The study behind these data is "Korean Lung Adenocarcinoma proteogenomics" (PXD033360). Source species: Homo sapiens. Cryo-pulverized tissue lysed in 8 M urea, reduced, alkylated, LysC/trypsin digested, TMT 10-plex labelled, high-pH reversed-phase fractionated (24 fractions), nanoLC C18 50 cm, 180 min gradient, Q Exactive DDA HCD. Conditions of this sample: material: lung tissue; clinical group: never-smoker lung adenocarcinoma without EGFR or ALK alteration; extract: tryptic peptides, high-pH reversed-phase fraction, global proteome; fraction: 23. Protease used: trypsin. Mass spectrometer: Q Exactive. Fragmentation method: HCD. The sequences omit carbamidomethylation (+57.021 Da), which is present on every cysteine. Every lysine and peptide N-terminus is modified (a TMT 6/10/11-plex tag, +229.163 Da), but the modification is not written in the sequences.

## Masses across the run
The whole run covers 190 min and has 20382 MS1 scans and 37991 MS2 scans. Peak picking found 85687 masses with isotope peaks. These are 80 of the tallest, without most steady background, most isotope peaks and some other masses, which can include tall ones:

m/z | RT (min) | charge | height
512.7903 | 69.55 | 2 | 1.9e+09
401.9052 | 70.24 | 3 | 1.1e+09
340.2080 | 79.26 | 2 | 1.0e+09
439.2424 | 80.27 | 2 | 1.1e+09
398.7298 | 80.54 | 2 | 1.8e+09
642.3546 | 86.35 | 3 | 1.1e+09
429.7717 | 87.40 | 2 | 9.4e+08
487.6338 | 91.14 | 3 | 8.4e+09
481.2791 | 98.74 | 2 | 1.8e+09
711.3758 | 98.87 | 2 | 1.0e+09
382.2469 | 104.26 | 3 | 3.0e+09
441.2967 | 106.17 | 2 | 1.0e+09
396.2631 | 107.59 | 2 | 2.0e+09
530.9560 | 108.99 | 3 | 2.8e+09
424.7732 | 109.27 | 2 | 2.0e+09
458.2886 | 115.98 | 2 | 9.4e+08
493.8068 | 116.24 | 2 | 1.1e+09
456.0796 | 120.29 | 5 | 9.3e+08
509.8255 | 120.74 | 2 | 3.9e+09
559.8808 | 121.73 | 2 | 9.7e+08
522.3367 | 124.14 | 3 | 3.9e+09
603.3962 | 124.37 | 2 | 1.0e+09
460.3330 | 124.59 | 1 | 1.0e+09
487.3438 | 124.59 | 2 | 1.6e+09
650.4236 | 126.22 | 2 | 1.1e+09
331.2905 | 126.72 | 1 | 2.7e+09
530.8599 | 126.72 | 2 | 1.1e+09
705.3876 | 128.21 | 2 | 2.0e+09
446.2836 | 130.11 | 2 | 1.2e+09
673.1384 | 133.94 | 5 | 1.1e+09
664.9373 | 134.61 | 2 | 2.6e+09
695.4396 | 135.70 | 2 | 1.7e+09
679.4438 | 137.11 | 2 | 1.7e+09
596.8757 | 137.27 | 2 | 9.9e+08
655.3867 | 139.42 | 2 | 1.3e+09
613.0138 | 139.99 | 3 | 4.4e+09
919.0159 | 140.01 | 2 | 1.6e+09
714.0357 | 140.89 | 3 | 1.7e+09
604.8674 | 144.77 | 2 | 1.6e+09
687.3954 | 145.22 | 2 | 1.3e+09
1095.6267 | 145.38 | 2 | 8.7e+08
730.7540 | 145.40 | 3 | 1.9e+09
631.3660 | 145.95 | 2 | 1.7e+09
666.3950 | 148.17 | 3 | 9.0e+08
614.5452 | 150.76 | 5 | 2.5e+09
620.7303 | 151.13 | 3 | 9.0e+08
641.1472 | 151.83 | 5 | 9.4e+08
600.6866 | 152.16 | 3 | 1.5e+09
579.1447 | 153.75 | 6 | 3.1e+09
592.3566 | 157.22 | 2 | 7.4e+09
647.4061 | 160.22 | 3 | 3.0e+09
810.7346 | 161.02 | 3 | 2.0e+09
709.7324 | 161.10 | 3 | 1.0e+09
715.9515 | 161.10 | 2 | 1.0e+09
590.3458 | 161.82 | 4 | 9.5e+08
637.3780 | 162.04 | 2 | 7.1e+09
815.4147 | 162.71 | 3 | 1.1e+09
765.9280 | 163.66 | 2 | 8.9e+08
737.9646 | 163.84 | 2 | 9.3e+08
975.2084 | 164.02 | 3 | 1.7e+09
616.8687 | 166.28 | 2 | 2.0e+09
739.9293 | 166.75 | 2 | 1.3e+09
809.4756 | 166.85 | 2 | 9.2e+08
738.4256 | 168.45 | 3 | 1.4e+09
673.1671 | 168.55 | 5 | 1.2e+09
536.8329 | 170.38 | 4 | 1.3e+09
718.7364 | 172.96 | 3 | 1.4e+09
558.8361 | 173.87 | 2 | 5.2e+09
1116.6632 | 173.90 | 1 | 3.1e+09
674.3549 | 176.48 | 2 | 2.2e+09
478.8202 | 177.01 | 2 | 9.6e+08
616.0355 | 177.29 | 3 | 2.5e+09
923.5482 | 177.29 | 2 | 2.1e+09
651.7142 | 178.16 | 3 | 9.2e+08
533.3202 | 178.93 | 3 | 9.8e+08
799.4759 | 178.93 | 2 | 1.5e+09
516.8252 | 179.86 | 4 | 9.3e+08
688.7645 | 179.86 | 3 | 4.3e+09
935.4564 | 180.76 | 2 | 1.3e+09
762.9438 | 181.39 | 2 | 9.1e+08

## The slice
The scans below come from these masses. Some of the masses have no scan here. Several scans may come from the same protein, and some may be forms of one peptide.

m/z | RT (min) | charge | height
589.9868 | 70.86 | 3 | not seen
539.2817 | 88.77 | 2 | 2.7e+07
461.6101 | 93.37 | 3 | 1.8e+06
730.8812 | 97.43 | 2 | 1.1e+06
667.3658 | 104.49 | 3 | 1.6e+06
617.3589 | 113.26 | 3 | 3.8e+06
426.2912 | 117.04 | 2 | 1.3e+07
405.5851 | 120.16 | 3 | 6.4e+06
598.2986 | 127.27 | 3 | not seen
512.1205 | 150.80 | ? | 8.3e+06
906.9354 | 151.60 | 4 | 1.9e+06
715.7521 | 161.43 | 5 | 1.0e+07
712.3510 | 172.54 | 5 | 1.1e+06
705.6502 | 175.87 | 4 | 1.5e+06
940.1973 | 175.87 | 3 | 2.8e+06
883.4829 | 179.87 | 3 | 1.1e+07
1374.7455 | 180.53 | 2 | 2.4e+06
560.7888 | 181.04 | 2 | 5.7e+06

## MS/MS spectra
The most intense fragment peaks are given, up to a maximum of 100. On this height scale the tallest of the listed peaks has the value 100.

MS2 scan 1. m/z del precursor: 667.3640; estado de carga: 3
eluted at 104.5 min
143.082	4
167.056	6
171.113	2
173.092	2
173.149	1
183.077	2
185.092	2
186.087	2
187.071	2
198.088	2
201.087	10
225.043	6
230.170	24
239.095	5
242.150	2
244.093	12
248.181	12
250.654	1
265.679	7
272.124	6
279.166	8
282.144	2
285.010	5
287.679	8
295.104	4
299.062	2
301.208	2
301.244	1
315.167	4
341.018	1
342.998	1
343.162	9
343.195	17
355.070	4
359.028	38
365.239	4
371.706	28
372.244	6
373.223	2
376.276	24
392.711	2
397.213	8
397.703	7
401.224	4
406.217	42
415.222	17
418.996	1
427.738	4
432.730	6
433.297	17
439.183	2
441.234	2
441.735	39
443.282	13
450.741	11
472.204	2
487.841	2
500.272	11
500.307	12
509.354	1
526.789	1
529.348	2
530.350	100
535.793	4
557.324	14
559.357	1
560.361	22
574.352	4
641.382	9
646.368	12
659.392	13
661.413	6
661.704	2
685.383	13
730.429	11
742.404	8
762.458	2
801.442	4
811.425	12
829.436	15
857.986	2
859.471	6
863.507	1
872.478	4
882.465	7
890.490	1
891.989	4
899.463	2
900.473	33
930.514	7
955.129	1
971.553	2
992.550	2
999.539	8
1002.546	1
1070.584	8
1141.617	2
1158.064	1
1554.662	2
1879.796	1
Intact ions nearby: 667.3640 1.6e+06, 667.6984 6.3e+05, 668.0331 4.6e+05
Fragment annotation:
* 376.28 = y1 +K
* 433.30 = y2 +G
* 530.35 = y3 +P
* 265.68 = y3^2
* 659.39 = y4 +E
* 730.43 = y5 +A
* 859.47 = y6 +E
* 930.51 = y7 +A
* 301.21 = b1 +A
* 372.24 = b2 +A
* 443.28 = b3 +A
* 500.31 = b4 +G
* 557.32 = b5 +G
* 685.38 = b6 +Q
* 742.40 = b7 +G
* 829.44 = b8 +S
* 900.47 = b9 +A
* 999.54 = b10 +V
* 1070.58 = b11 +A
* 1141.62 = b12 +A
* 641.38 = y4-18
* 811.43 = b8-18
* 882.47 = b9-18
* 801.44 = a8
* 872.48 = a9
* 971.55 = a10
* 143.08 = internal AA
* 171.11 = internal AV
* 173.09 = internal AE-28
* 183.08 = internal AE-18
* 186.09 = internal GQ
* 201.09 = internal AE
* 242.15 = internal AVA
* 272.12 = internal AAE
* 315.17 = internal GSAV
* 343.16 = internal AAEA
* 230.17 = whole tag
Plausible peptides:
- AAAGGQGSAVAAEAEPGK [near certain]

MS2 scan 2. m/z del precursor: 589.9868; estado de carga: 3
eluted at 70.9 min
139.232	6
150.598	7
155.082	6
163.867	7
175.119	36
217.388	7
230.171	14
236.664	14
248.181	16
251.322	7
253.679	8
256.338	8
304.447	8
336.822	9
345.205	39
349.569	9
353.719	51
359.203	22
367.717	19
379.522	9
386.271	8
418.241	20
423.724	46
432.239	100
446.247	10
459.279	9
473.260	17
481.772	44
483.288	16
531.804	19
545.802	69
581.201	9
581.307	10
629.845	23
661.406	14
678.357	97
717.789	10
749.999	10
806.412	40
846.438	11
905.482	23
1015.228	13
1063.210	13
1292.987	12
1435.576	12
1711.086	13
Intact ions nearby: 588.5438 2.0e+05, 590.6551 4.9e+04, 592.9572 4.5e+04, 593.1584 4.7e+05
Fragment annotation:
* 175.12 = y1 +R
* 581.31 = y5
* 678.36 = y6 +P
* 806.41 = y7 +Q
* 905.48 = y8 +V
* 386.27 = b1 +R
* 367.72 = b4^2 +NPH
* 432.24 = b5^2 +E
* 481.77 = b6^2 +V
* 545.80 = b7^2 +Q
* 629.85 = b9^2 +PA
* 483.29 = b2-17
* 359.20 = b4-17^2
* 846.44 = b5-17
* 423.72 = b5-17^2
* 473.26 = b6-17^2
* 230.17 = whole tag
Plausible peptides:
- RNPHEVQPAYATR [near certain]

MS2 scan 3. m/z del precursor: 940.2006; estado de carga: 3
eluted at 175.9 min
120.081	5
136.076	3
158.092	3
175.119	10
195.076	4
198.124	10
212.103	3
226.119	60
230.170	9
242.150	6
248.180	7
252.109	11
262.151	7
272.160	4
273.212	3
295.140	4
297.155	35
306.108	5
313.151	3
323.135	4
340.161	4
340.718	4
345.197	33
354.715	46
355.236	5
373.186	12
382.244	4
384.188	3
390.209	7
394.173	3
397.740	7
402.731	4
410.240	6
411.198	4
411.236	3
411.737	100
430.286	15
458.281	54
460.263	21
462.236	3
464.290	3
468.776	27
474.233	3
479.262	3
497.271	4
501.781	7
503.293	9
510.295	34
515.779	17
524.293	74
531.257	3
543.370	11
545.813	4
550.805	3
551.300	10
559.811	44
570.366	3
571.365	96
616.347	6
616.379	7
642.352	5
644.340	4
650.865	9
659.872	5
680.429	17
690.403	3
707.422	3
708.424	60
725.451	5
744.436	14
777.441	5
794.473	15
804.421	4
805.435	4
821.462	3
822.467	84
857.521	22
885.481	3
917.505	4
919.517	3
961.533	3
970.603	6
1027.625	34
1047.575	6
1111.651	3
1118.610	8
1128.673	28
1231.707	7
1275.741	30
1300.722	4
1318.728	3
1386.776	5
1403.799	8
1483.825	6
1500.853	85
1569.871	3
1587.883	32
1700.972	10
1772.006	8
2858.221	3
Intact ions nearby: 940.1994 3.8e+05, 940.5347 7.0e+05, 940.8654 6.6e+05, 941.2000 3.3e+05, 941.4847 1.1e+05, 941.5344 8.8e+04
Fragment annotation:
* 175.12 = y1 +R
* 262.15 = y2 +S
* 390.21 = y3 +Q
* 503.29 = y4 +L
* 616.38 = y5 +L
* 744.44 = y6 +Q
* 857.52 = y7 +L
* 970.60 = y8 +I
* 1027.63 = y9 +G
* 1128.67 = y10 +T
* 1275.74 = y11 +F
* 1403.80 = y12 +Q
* 1500.85 = y13 +P
* 1587.88 = y14 +S
* 1700.97 = y15 +L
* 1772.01 = y16 +A
* 345.20 = b1 +D
* 458.28 = b2 +I
* 571.37 = b3 +I
* 708.42 = b4 +H
* 354.72 = b4^2
* 822.47 = b5 +N
* 411.74 = b5^2
* 919.52 = b6 +P
* 460.26 = b6^2
* 1047.58 = b7 +Q
* 524.29 = b7^2
* 1118.61 = b8 +A
* 559.81 = b8^2
* 1231.71 = b9 +L
* 616.35 = b9^2
* 1318.73 = b10 +S
* 659.87 = b10^2
* 158.09 = y1-17
* 373.19 = y3-17
* 1111.65 = y10-17
* 1386.78 = y12-17
* 1483.83 = y13-17
* 1569.87 = y14-18
* 805.44 = b5-17
* 402.73 = b5-18^2
* 515.78 = b7-17^2
* 550.81 = b8-18^2
* 551.30 = b8-17^2
* 1300.72 = b10-18
* 650.87 = b10-18^2
* 430.29 = a2
* 543.37 = a3
* 680.43 = a4
* 794.47 = a5
* 198.12 = internal PQ-28
* 212.10 = internal NP
* 226.12 = internal PQ
* 242.15 = internal LQ
* 252.11 = internal HN
* 272.16 = internal ALS
* 295.14 = internal SPQ-18
* 297.16 = internal PQA
* 313.15 = internal SPQ
* 340.16 = internal NPQ
* 355.24 = internal ILQ
* 410.24 = internal PQAL
* 411.20 = internal NPQA
* 474.23 = internal PQFT
* 497.27 = internal PQALS
* 531.26 = internal PQFTG
* 644.34 = internal PQFTGI
* 120.08 = imm. F
* 230.17 = whole tag
Plausible peptides:
- DIIHNPQALSPQFTGILQLLQSR [near certain]

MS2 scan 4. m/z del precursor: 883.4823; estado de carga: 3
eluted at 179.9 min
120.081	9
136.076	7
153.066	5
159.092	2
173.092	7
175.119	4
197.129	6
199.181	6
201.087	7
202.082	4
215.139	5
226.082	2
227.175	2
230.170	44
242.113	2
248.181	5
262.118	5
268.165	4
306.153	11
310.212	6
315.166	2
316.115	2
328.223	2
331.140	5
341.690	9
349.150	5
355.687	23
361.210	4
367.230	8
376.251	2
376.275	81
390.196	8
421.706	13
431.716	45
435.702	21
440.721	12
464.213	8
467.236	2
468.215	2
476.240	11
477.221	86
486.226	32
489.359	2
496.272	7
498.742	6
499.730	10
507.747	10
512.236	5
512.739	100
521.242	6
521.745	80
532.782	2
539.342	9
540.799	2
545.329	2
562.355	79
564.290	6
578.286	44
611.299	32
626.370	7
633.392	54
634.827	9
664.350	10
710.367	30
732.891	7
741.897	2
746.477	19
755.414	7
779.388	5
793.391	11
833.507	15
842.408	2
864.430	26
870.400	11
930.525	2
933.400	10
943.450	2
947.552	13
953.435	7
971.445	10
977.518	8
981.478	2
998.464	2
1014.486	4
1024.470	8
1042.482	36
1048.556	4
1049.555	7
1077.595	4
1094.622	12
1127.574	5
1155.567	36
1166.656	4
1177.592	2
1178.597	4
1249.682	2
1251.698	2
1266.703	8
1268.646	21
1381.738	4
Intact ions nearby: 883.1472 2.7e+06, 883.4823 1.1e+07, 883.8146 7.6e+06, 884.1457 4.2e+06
Fragment annotation:
* 376.28 = y1 +K
* 562.36 = y2 +W
* 633.39 = y3 +A
* 746.48 = y4 +L
* 833.51 = y5 +S
* 947.55 = y6 +N
* 1094.62 = y7 +F
* 1266.70 = y9 +TA
* 367.23 = b1 +H
* 496.27 = b2 +E
* 611.30 = b3 +D
* 306.15 = b3^2
* 710.37 = b4 +V
* 355.69 = b4^2
* 870.40 = b5 +C
* 435.70 = b5^2
* 971.45 = b6 +T
* 486.23 = b6^2
* 1042.48 = b7 +A
* 521.75 = b7^2
* 1155.57 = b8 +L
* 578.29 = b8^2
* 1268.65 = b9 +L
* 634.83 = b9^2
* 1381.74 = b10 +I
* 741.90 = b11^2 +T
* 545.33 = y2-17
* 930.53 = y6-17
* 1077.60 = y7-17
* 1249.68 = y9-17
* 953.44 = b6-18
* 477.22 = b6-18^2
* 1024.47 = b7-18
* 512.74 = b7-18^2
* 732.89 = b11-18^2
* 1127.57 = b18-18^2
* 842.41 = a5
* 943.45 = a6
* 1014.49 = a7
* 173.09 = internal TA
* 197.13 = internal IT-18
* 199.18 = internal LL-28
* 202.08 = internal NS
* 215.14 = internal IT
* 227.18 = internal LL
* 262.12 = internal FN
* 310.21 = internal LIT-18
* 315.17 = internal NSL
* 328.22 = internal LIT
* 331.14 = internal FNS-18
* 349.15 = internal FNS
* 120.08 = imm. F
* 159.09 = imm. W
* 230.17 = whole tag
Plausible peptides:
- HEDVCTALLITAFNSLAWK selected as M+1 [near certain]

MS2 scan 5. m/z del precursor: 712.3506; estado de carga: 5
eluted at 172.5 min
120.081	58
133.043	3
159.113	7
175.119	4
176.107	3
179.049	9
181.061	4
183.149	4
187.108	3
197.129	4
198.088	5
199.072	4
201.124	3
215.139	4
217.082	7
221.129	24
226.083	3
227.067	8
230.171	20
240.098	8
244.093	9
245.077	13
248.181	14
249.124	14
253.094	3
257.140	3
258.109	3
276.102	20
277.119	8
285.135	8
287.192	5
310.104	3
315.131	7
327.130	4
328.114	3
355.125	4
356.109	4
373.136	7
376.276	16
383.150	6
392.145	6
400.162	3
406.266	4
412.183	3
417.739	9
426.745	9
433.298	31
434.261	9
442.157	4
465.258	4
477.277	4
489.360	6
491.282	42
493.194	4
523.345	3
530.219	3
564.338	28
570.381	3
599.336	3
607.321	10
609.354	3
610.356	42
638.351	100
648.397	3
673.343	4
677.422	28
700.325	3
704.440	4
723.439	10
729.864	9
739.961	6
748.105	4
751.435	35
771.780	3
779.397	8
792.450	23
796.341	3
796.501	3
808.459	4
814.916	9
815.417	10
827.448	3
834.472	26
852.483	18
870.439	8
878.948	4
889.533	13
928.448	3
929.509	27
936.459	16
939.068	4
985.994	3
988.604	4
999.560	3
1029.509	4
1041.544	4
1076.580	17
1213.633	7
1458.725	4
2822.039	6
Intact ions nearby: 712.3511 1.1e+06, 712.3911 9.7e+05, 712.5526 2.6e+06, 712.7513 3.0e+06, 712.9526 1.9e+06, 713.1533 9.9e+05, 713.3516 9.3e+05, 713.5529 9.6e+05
Fragment annotation:
* 376.28 = y1 +K
* 433.30 = y2 +G
* 564.34 = y3 +M
* 677.42 = y4 +I
* 792.45 = y5 +D
* 929.51 = y6 +H
* 465.26 = y6^2
* 1076.58 = y7 +F
* 1213.63 = y8 +H
* 607.32 = y8^2
* 1458.73 = y10 +NM
* 729.86 = y10^2
* 779.40 = y11^2 +V
* 814.92 = y12^2 +A
* 878.95 = y13^2 +Q
* 936.46 = y14^2 +D
* 985.99 = y15^2 +V
* 1029.51 = y16^2 +S
* 287.19 = b1 +G
* 434.26 = b2 +F
* 491.28 = b3 +G
* 638.35 = b4 +F
* 751.44 = b5 +I
* 852.48 = b6 +T
* 999.56 = b7 +F
* 870.44 = y13-17^2
* 834.47 = b6-18
* 406.27 = a2
* 610.36 = a4
* 723.44 = a5
* 159.11 = internal SV-28
* 187.11 = internal SV
* 197.13 = internal IT-18
* 215.14 = internal IT
* 217.08 = internal ED-28
* 221.13 = internal TF-28
* 227.07 = internal ED-18
* 240.10 = internal EQ-18
* 244.09 = internal DQ
* 245.08 = internal ED
* 249.12 = internal TF
* 253.09 = internal HD
* 257.14 = internal HF-28
* 258.11 = internal EQ
* 277.12 = internal FE
* 285.14 = internal HF
* 315.13 = internal DQA
* 355.13 = internal DEQ-18
* 373.14 = internal DEQ
* 383.15 = internal NMH
* 392.15 = internal FED
* 400.16 = internal FHD
* 493.19 = internal TFED
* 530.22 = internal NMHF
* 120.08 = imm. F
* 230.17 = whole tag
* 815.42 = y12^2 iso1
Plausible peptides:
- GFGFITFEDEQSVDQAVNMHFHDIMGK [near certain]

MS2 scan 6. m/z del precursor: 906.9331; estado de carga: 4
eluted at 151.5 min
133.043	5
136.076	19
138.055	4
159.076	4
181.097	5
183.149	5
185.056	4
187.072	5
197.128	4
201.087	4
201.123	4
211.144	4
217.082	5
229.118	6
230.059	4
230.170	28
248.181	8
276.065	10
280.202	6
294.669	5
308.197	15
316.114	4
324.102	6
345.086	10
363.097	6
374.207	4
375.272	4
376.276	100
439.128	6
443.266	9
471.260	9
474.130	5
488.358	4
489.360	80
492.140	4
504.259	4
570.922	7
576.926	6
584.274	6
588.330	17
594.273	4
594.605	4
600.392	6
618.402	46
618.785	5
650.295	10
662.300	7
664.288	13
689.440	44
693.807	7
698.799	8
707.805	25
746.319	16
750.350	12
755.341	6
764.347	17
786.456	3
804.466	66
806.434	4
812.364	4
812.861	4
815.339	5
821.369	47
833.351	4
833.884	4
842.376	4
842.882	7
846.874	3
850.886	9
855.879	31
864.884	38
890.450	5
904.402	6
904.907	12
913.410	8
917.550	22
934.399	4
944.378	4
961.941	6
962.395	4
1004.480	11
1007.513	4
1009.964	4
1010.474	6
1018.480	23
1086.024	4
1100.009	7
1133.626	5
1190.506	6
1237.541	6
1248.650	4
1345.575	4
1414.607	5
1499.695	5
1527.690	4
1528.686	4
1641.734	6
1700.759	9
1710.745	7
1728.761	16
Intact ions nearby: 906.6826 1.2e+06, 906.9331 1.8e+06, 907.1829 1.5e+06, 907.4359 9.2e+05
Fragment annotation: none made
Plausible peptides: no confident match

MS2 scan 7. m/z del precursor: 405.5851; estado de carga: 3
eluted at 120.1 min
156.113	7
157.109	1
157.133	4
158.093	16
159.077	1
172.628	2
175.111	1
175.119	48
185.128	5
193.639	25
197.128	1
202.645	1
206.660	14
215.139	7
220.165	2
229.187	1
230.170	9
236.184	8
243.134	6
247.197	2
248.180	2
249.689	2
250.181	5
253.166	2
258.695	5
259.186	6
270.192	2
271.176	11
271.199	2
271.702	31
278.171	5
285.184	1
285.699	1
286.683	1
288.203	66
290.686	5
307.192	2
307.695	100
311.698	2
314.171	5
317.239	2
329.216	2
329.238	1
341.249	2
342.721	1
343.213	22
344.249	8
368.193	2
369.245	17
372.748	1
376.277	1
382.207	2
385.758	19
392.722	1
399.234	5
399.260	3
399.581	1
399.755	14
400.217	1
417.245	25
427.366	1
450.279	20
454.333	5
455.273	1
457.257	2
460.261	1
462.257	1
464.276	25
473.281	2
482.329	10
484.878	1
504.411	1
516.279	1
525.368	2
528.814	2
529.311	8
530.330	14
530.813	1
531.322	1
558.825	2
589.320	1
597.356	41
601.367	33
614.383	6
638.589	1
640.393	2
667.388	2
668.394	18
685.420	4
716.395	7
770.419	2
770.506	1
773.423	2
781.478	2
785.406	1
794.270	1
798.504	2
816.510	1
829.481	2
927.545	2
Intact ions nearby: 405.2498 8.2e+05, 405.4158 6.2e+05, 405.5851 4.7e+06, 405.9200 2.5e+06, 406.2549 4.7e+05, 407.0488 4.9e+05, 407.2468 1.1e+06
Fragment annotation:
* 175.12 = y1 +R
* 288.20 = y2 +L
* 417.25 = y3 +E
* 530.33 = y4 +L
* 601.37 = y5 +A
* 716.40 = y6 +D
* 829.48 = y7 +L
* 193.64 = b1^2 +R
* 250.18 = b2^2 +L
* 614.38 = b3 +D
* 307.70 = b3^2
* 685.42 = b4 +A
* 343.21 = b4^2
* 798.50 = b5 +L
* 399.76 = b5^2
* 927.55 = b6 +E
* 464.28 = b6^2
* 157.11 = y1-18
* 158.09 = y1-17
* 270.19 = y2-18
* 271.18 = y2-17
* 399.23 = y3-18
* 400.22 = y3-17
* 482.33 = b2-17
* 597.36 = b3-17
* 668.39 = b4-17
* 781.48 = b5-17
* 455.27 = b6-18^2
* 770.51 = a5
* 399.58 = precursor-18^3
* 157.13 = internal AL-28
* 185.13 = internal AL
* 215.14 = internal LE-28
* 243.13 = internal LE
* 314.17 = internal ALE
* 230.17 = whole tag
Plausible peptides:
- RLDALELR [near certain]

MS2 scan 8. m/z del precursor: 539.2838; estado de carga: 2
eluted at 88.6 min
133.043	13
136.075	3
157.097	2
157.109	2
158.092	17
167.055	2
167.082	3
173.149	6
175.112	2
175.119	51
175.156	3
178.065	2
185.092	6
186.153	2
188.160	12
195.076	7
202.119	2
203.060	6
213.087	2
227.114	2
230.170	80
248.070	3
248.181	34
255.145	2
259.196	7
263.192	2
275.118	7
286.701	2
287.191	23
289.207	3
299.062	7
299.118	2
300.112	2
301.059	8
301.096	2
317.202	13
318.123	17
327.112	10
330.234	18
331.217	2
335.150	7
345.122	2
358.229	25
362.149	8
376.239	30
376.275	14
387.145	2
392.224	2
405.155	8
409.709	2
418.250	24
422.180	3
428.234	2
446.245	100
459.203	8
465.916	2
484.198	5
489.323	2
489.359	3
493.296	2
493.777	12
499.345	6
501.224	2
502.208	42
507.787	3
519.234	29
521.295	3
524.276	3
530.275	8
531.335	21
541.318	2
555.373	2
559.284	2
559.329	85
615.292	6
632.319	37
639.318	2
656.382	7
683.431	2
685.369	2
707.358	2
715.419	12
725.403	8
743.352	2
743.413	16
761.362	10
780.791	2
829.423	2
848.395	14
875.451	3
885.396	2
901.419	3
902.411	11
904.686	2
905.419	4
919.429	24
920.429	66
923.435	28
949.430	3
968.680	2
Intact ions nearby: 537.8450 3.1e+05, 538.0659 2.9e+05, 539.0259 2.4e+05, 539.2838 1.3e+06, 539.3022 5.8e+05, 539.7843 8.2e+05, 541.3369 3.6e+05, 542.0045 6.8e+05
Fragment annotation:
* 175.12 = y1 +R
* 335.15 = y2 +C
* 422.18 = y3 +S
* 519.23 = y4 +P
* 632.32 = y5 +L
* 761.36 = y6 +E
* 317.20 = b1 +S
* 446.25 = b2 +E
* 559.33 = b3 +L
* 656.38 = b4 +P
* 743.41 = b5 +S
* 157.11 = y1-18
* 158.09 = y1-17
* 318.12 = y2-17
* 405.16 = y3-17
* 501.22 = y4-18
* 502.21 = y4-17
* 615.29 = y5-17
* 743.35 = y6-18
* 428.23 = b2-18
* 541.32 = b3-18
* 725.40 = b5-18
* 289.21 = a1
* 418.25 = a2
* 531.34 = a3
* 715.42 = a5
* 530.28 = precursor-18^2
* 157.10 = internal PS-28
* 167.08 = internal PS-18
* 185.09 = internal PS
* 248.07 = internal SC
* 327.11 = internal PSC-18
* 345.12 = internal PSC
* 133.04 = imm. C(cam)
* 230.17 = whole tag
Plausible peptides:
- SELPSCR [near certain]

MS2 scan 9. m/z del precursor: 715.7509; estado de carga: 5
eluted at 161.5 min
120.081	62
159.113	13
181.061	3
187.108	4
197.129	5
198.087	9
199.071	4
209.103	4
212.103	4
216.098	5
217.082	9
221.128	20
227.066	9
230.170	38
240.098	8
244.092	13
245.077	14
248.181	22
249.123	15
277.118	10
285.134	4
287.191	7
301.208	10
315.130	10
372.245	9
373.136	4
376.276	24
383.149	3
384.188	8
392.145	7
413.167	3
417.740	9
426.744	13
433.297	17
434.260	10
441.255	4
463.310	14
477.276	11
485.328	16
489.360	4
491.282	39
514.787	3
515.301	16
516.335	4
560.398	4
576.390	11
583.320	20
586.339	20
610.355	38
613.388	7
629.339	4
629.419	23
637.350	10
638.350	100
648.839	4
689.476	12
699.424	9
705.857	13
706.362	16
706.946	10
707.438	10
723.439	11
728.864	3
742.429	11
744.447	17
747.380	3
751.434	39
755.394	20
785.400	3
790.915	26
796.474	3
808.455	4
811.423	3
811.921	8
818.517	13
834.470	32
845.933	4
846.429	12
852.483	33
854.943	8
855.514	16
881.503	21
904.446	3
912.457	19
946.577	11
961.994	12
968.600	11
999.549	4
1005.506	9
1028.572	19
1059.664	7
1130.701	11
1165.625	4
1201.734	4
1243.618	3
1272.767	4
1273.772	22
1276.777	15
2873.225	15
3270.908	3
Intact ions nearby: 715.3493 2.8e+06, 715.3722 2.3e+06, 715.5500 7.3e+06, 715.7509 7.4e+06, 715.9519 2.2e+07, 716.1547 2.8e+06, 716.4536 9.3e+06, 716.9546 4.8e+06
Fragment annotation:
* 376.28 = y1 +K
* 433.30 = y2 +G
* 287.19 = b1 +G
* 434.26 = b2 +F
* 491.28 = b3 +G
* 638.35 = b4 +F
* 751.43 = b5 +I
* 852.48 = b6 +T
* 999.55 = b7 +F
* 1243.62 = b9 +ED
* 516.34 = y3-64
* 629.42 = y4-64
* 744.45 = y5-64
* 881.50 = y6-64
* 1028.57 = y7-64
* 1165.63 = y8-64
* 834.47 = b6-18
* 610.36 = a4
* 723.44 = a5
* 315.13 = internal DQA
* 373.14 = internal DEQ
* 383.15 = internal NMH
* 392.15 = internal FED
* 120.08 = imm. F
* 230.17 = whole tag
Plausible peptides:
- GFGFITFEDEQSVDQAVNMHFHDIM[+15.9949]GK selected as M+1 [likely]
- GFGFITFEDEQSVDQAVNM[+15.9949]HFHDIMGK selected as M+1 [long shot]

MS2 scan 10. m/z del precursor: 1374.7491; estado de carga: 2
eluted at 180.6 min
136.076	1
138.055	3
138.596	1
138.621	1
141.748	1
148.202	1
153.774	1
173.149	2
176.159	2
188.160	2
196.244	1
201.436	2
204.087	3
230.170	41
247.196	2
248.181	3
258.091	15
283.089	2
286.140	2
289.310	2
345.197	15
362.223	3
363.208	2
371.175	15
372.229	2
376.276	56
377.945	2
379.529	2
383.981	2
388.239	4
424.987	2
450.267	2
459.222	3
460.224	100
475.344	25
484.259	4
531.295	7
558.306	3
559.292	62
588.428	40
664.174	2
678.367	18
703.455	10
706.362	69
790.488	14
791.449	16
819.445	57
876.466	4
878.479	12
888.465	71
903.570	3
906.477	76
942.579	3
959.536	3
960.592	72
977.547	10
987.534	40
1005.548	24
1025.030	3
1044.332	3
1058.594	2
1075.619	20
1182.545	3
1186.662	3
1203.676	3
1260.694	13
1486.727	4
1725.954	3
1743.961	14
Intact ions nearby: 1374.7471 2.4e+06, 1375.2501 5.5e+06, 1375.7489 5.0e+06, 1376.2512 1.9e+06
Fragment annotation:
* 376.28 = y1 +K
* 475.34 = y2 +V
* 588.43 = y3 +L
* 703.46 = y4 +D
* 790.49 = y5 +S
* 903.57 = y6 +I
* 960.59 = y7 +G
* 1075.62 = y8 +N[+0.9840]
* 1203.68 = y9 +Q
* 1260.69 = y10 +G
* 1743.96 = y14
* 345.20 = b1 +D
* 460.22 = b2 +D
* 559.29 = b3 +V
* 706.36 = b4 +F
* 819.45 = b5 +L
* 906.48 = b6 +S
* 1005.55 = b7 +V
* 942.58 = y7-18
* 1058.59 = y8-17
* 1186.66 = y9-17
* 1725.95 = y14-18
* 888.47 = b6-18
* 987.53 = b7-18
* 531.30 = a3
* 678.37 = a4
* 791.45 = a5
* 878.48 = a6
* 977.55 = a7
* 258.09 = internal PC
* 286.14 = internal N[+0.9840]GI
* 371.18 = internal PCI
* 484.26 = internal PCIL
* 230.17 = whole tag
Plausible peptides:
- DDVFLSVPCILGQN[+0.9840]GISDLVK [near certain]

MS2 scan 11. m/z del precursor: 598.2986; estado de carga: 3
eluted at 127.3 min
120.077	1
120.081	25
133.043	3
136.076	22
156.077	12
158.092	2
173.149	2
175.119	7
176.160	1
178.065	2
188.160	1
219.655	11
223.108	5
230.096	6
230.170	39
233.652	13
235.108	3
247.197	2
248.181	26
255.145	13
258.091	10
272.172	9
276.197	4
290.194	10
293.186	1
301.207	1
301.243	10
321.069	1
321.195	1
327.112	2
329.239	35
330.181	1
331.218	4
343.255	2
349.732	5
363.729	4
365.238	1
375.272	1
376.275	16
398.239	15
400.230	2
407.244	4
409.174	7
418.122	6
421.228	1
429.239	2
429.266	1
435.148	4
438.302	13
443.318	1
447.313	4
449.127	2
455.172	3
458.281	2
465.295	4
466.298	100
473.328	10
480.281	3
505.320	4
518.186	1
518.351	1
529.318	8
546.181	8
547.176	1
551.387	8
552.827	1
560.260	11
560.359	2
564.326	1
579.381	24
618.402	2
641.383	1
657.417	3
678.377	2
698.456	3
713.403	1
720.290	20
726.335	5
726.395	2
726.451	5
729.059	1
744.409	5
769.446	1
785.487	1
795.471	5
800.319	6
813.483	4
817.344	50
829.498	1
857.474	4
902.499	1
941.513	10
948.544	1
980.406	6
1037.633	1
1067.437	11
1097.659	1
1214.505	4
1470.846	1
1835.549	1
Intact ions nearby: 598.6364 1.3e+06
Fragment annotation:
* 175.12 = y1 +R
* 272.17 = y2 +P
* 400.23 = y3 +Q
* 560.26 = y4 +C
* 720.29 = y5 +C
* 817.34 = y6 +P
* 409.17 = y6^2
* 980.41 = y7 +Y
* 1067.44 = y8 +S
* 1214.51 = y9 +F
* 329.24 = b1 +V
* 466.30 = b2 +H
* 233.65 = b2^2
* 579.38 = b3 +L
* 290.19 = b3^2
* 726.45 = b4 +F
* 363.73 = b4^2
* 813.48 = b5 +S
* 407.24 = b5^2
* 158.09 = y1-17
* 255.15 = y2-17
* 800.32 = y6-17
* 795.47 = b5-18
* 398.24 = b5-18^2
* 301.24 = a1
* 438.30 = a2
* 551.39 = a3
* 698.46 = a4
* 785.49 = a5
* 230.10 = internal PC-28
* 235.11 = internal FS
* 258.09 = internal PC
* 321.07 = internal CC
* 418.12 = internal PCC
* 449.13 = internal CCQ
* 546.18 = internal PCCQ
* 120.08 = imm. F
* 133.04 = imm. C(cam)
* 136.08 = imm. Y
* 230.17 = whole tag
Plausible peptides:
- VHLFSYPCCQPR [near certain]

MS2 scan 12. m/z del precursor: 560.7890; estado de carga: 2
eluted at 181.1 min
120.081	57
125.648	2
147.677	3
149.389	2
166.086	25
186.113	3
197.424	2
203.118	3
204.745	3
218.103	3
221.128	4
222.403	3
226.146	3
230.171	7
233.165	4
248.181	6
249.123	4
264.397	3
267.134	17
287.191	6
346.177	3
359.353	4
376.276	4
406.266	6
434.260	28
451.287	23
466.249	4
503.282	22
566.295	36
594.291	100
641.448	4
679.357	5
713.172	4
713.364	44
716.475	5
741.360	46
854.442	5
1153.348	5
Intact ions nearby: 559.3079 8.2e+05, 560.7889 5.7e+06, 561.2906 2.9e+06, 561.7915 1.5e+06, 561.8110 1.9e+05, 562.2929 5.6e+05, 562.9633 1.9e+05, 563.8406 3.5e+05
Fragment annotation: none made
Plausible peptides: no confident match

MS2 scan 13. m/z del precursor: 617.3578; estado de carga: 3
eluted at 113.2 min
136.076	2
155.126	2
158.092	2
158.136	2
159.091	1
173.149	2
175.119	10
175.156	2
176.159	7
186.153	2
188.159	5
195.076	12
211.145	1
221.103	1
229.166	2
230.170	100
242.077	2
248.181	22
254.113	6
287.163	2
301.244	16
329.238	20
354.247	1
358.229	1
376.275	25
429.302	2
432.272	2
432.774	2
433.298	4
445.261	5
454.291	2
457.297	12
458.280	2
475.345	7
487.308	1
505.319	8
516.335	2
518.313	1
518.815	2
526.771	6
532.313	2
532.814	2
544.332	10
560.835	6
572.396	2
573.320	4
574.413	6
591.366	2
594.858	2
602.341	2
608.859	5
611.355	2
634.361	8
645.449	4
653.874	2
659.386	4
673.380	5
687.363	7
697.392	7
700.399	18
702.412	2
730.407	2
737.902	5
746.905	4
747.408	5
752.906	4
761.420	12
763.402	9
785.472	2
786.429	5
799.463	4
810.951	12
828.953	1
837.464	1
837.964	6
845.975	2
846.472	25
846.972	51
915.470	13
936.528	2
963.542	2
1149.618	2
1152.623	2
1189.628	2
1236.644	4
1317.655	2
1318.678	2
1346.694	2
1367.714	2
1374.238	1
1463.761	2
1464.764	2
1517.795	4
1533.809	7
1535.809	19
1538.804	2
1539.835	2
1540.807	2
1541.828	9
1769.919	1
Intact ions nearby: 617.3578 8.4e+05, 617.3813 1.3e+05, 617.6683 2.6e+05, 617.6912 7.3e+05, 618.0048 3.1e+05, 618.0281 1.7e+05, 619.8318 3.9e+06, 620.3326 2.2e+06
Fragment annotation:
* 376.28 = y1 +K
* 505.32 = y2 +E
* 634.36 = y3 +E
* 763.40 = y4 +E
* 560.84 = y5^2 +K
* 653.87 = y6^2 +W
* 697.39 = y7^2 +S
* 761.42 = y8^2 +Q
* 329.24 = b1 +V
* 457.30 = b2 +Q
* 544.33 = b3 +S
* 730.41 = b4 +W
* 608.86 = b6^2 +KE
* 673.38 = b7^2 +E
* 737.90 = b8^2 +E
* 487.31 = y2-18
* 752.91 = y8-17^2
* 301.24 = a1
* 429.30 = a2
* 516.34 = a3
* 702.41 = a4
* 611.36 = precursor-18^3
* 159.09 = imm. W
* 230.17 = whole tag
Plausible peptides:
- VQSWKEEEK [near certain]

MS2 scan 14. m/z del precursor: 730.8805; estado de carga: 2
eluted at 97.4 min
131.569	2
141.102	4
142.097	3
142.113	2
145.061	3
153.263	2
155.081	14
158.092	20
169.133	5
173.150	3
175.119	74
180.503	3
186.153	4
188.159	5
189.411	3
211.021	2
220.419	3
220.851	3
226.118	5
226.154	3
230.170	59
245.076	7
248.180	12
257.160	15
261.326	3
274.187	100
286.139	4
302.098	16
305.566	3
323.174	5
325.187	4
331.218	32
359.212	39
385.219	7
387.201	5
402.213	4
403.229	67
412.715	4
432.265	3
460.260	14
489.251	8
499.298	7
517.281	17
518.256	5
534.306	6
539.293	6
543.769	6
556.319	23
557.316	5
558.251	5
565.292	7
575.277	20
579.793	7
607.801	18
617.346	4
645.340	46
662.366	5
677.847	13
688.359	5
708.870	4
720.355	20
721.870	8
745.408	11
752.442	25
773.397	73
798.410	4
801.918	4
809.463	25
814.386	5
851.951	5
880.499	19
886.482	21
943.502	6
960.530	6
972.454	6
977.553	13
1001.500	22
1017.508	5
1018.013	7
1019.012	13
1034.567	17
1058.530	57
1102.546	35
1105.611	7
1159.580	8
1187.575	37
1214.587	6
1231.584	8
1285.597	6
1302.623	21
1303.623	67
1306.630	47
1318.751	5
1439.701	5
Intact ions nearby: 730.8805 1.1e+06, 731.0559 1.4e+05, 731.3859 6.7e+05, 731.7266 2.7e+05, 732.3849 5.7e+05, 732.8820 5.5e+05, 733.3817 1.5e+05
Fragment annotation:
* 175.12 = y1 +R
* 274.19 = y2 +V
* 403.23 = y3 +E
* 518.26 = y4 +D
* 575.28 = y5 +G
* 688.36 = y6 +I
* 1001.50 = y9 +GQQ
* 1102.55 = y10 +T
* 359.21 = b1 +E
* 460.26 = b2 +T
* 517.28 = b3 +G
* 645.34 = b4 +Q
* 773.40 = b5 +Q
* 886.48 = b6 +I
* 943.50 = b7 +G
* 1058.53 = b8 +D
* 1187.58 = b9 +E
* 158.09 = y1-17
* 257.16 = y2-17
* 385.22 = y3-18
* 558.25 = y5-17
* 798.41 = y7-18
* 331.22 = a1
* 432.27 = a2
* 617.35 = a4
* 745.41 = a5
* 1159.58 = a9
* 721.87 = precursor-18^2
* 245.08 = internal DE
* 286.14 = internal IGD
* 302.10 = internal GDE
* 230.17 = whole tag
Plausible peptides:
- ETGQQIGDEVR [near certain]
Likely co-fragmented peptide: SGDRGETGPAGPAGPVGPVGAR (3+, m/z 731.05): b3 489.25, y5 499.30, y6 556.32, y8 752.44, y9 809.46, y10 880.50, y11 977.55, y12 1034.57, y13 1105.61, b11 1214.59, b14 1439.70

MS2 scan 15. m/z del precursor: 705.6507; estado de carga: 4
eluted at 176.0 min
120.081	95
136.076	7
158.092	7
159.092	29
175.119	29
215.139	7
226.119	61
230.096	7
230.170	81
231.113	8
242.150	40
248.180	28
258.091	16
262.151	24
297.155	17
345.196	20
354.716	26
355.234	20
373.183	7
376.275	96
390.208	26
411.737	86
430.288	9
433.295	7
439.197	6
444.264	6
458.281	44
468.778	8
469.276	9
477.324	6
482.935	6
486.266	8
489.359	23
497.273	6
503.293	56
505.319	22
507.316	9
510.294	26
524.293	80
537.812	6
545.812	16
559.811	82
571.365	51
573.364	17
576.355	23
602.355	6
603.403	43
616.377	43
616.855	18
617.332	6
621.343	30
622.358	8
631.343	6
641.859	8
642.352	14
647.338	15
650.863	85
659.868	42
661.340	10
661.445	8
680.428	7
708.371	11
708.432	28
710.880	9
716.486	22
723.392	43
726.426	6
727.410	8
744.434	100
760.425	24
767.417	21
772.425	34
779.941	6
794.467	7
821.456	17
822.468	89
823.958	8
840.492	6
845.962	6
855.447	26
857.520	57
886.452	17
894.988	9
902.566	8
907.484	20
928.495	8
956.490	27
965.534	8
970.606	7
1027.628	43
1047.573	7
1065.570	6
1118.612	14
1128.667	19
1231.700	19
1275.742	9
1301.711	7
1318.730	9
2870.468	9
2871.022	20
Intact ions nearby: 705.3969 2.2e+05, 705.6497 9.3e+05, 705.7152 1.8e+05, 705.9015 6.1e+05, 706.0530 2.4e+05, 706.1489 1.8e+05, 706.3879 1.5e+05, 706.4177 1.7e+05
Fragment annotation:
* 175.12 = y1 +R
* 262.15 = y2 +S
* 390.21 = y3 +Q
* 503.29 = y4 +L
* 616.38 = y5 +L
* 744.43 = y6 +Q
* 857.52 = y7 +L
* 970.61 = y8 +I
* 1027.63 = y9 +G
* 1128.67 = y10 +T
* 1275.74 = y11 +F
* 345.20 = b1 +D
* 458.28 = b2 +I
* 571.37 = b3 +I
* 354.72 = b4^2 +H
* 822.47 = b5 +N
* 411.74 = b5^2
* 1047.57 = b7 +PQ
* 524.29 = b7^2
* 1118.61 = b8 +A
* 559.81 = b8^2
* 1231.70 = b9 +L
* 1318.73 = b10 +S
* 659.87 = b10^2
* 772.43 = b12^2 +PQ
* 845.96 = b13^2 +F
* 158.09 = y1-17
* 373.18 = y3-17
* 486.27 = y4-17
* 726.43 = y6-18
* 727.41 = y6-17
* 840.49 = y7-17
* 1301.71 = b10-17
* 650.86 = b10-18^2
* 430.29 = a2
* 794.47 = a5
* 226.12 = internal PQ
* 242.15 = internal LQ
* 297.16 = internal PQA
* 355.23 = internal ILQ
* 497.27 = internal PQALS
* 120.08 = imm. F
* 230.17 = whole tag
Plausible peptides:
- DIIHNPQALSPQFTGILQLLQSR selected as M+1 [near certain]

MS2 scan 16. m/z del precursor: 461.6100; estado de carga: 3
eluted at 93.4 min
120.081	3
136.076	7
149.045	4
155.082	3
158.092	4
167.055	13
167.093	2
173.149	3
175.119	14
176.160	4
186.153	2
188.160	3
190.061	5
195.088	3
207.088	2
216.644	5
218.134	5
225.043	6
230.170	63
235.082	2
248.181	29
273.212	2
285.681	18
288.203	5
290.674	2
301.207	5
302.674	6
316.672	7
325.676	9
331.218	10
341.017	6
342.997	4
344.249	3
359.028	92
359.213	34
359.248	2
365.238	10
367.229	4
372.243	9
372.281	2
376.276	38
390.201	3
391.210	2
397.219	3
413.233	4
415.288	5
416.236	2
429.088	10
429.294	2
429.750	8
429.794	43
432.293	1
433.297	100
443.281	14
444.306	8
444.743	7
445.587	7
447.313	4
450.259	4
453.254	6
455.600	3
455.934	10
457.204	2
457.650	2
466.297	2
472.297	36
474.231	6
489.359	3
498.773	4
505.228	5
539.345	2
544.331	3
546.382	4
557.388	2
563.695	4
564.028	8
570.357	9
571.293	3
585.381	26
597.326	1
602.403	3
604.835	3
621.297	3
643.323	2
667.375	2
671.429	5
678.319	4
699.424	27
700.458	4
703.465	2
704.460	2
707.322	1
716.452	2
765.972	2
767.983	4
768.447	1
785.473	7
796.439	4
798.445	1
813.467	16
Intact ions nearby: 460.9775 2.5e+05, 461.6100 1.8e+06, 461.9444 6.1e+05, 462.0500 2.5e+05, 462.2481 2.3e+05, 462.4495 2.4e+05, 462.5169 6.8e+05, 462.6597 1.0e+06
Fragment annotation:
* 376.28 = y1 +K
* 433.30 = y2 +G
* 570.36 = y3 +H
* 285.68 = y3^2
* 798.45 = y5 +NN
* 359.21 = b1 +E
* 472.30 = b2 +I
* 585.38 = b3 +L
* 699.42 = b4 +N
* 813.47 = b5 +N
* 359.25 = y1-17
* 415.29 = y2-18
* 667.38 = y4-17
* 391.21 = y5-17^2
* 796.44 = b5-17
* 331.22 = a1
* 444.31 = a2
* 557.39 = a3
* 671.43 = a4
* 785.47 = a5
* 455.93 = precursor-17^3
* 230.17 = whole tag
Plausible peptides:
- EILNNHGK [near certain]

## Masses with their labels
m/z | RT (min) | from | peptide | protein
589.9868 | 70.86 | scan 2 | RNPHEVQPAYATR | EGLN1
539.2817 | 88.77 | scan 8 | SELPSCR | EML2
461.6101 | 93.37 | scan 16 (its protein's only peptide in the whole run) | EILNNHGK | CGAS (rests on one peptide)
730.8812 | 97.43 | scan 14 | ETGQQIGDEVR | EGLN1
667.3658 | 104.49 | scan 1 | AAAGGQGSAVAAEAEPGK | EGLN1
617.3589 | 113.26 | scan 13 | VQSWKEEEK | MICALL2
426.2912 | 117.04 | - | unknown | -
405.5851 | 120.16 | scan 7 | RLDALELR | MICALL2
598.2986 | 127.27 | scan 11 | VHLFSYPCCQPR | EML2
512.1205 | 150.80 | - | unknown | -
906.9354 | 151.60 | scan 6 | unknown | -
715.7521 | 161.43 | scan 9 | GFGFITFEDEQSVDQAVNMHFHDIM[+15.9949]GK selected as M+1 (site uncertain) | DAZAP1
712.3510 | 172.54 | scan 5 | GFGFITFEDEQSVDQAVNMHFHDIMGK | DAZAP1
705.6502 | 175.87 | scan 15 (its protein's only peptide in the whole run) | DIIHNPQALSPQFTGILQLLQSR selected as M+1 | INTS3 (rests on one peptide)
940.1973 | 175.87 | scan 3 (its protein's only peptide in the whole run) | DIIHNPQALSPQFTGILQLLQSR | INTS3 (rests on one peptide)
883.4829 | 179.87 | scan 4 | HEDVCTALLITAFNSLAWK selected as M+1 | XPO5
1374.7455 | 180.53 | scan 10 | DDVFLSVPCILGQN[+0.9840]GISDLVK | LDHA
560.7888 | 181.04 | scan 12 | unknown | -

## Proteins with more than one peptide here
- Scans 1, 2 and 14: 3 peptides of Egl nine homolog 1 (EGLN1, Q9GZT9). These scans cover residues 129-146, 217-227 and 371-383 of its 426 residues.
- Scans 7 and 13: 2 peptides of MICAL-like protein 2 (MICALL2, Q8IY33). These scans cover residues 691-699 and 750-757 of its 904 residues.
- Scans 8 and 11: 2 peptides of Echinoderm microtubule-associated protein-like 2 (EML2, O95834). These scans cover residues 48-54 and 597-608 of its 649 residues.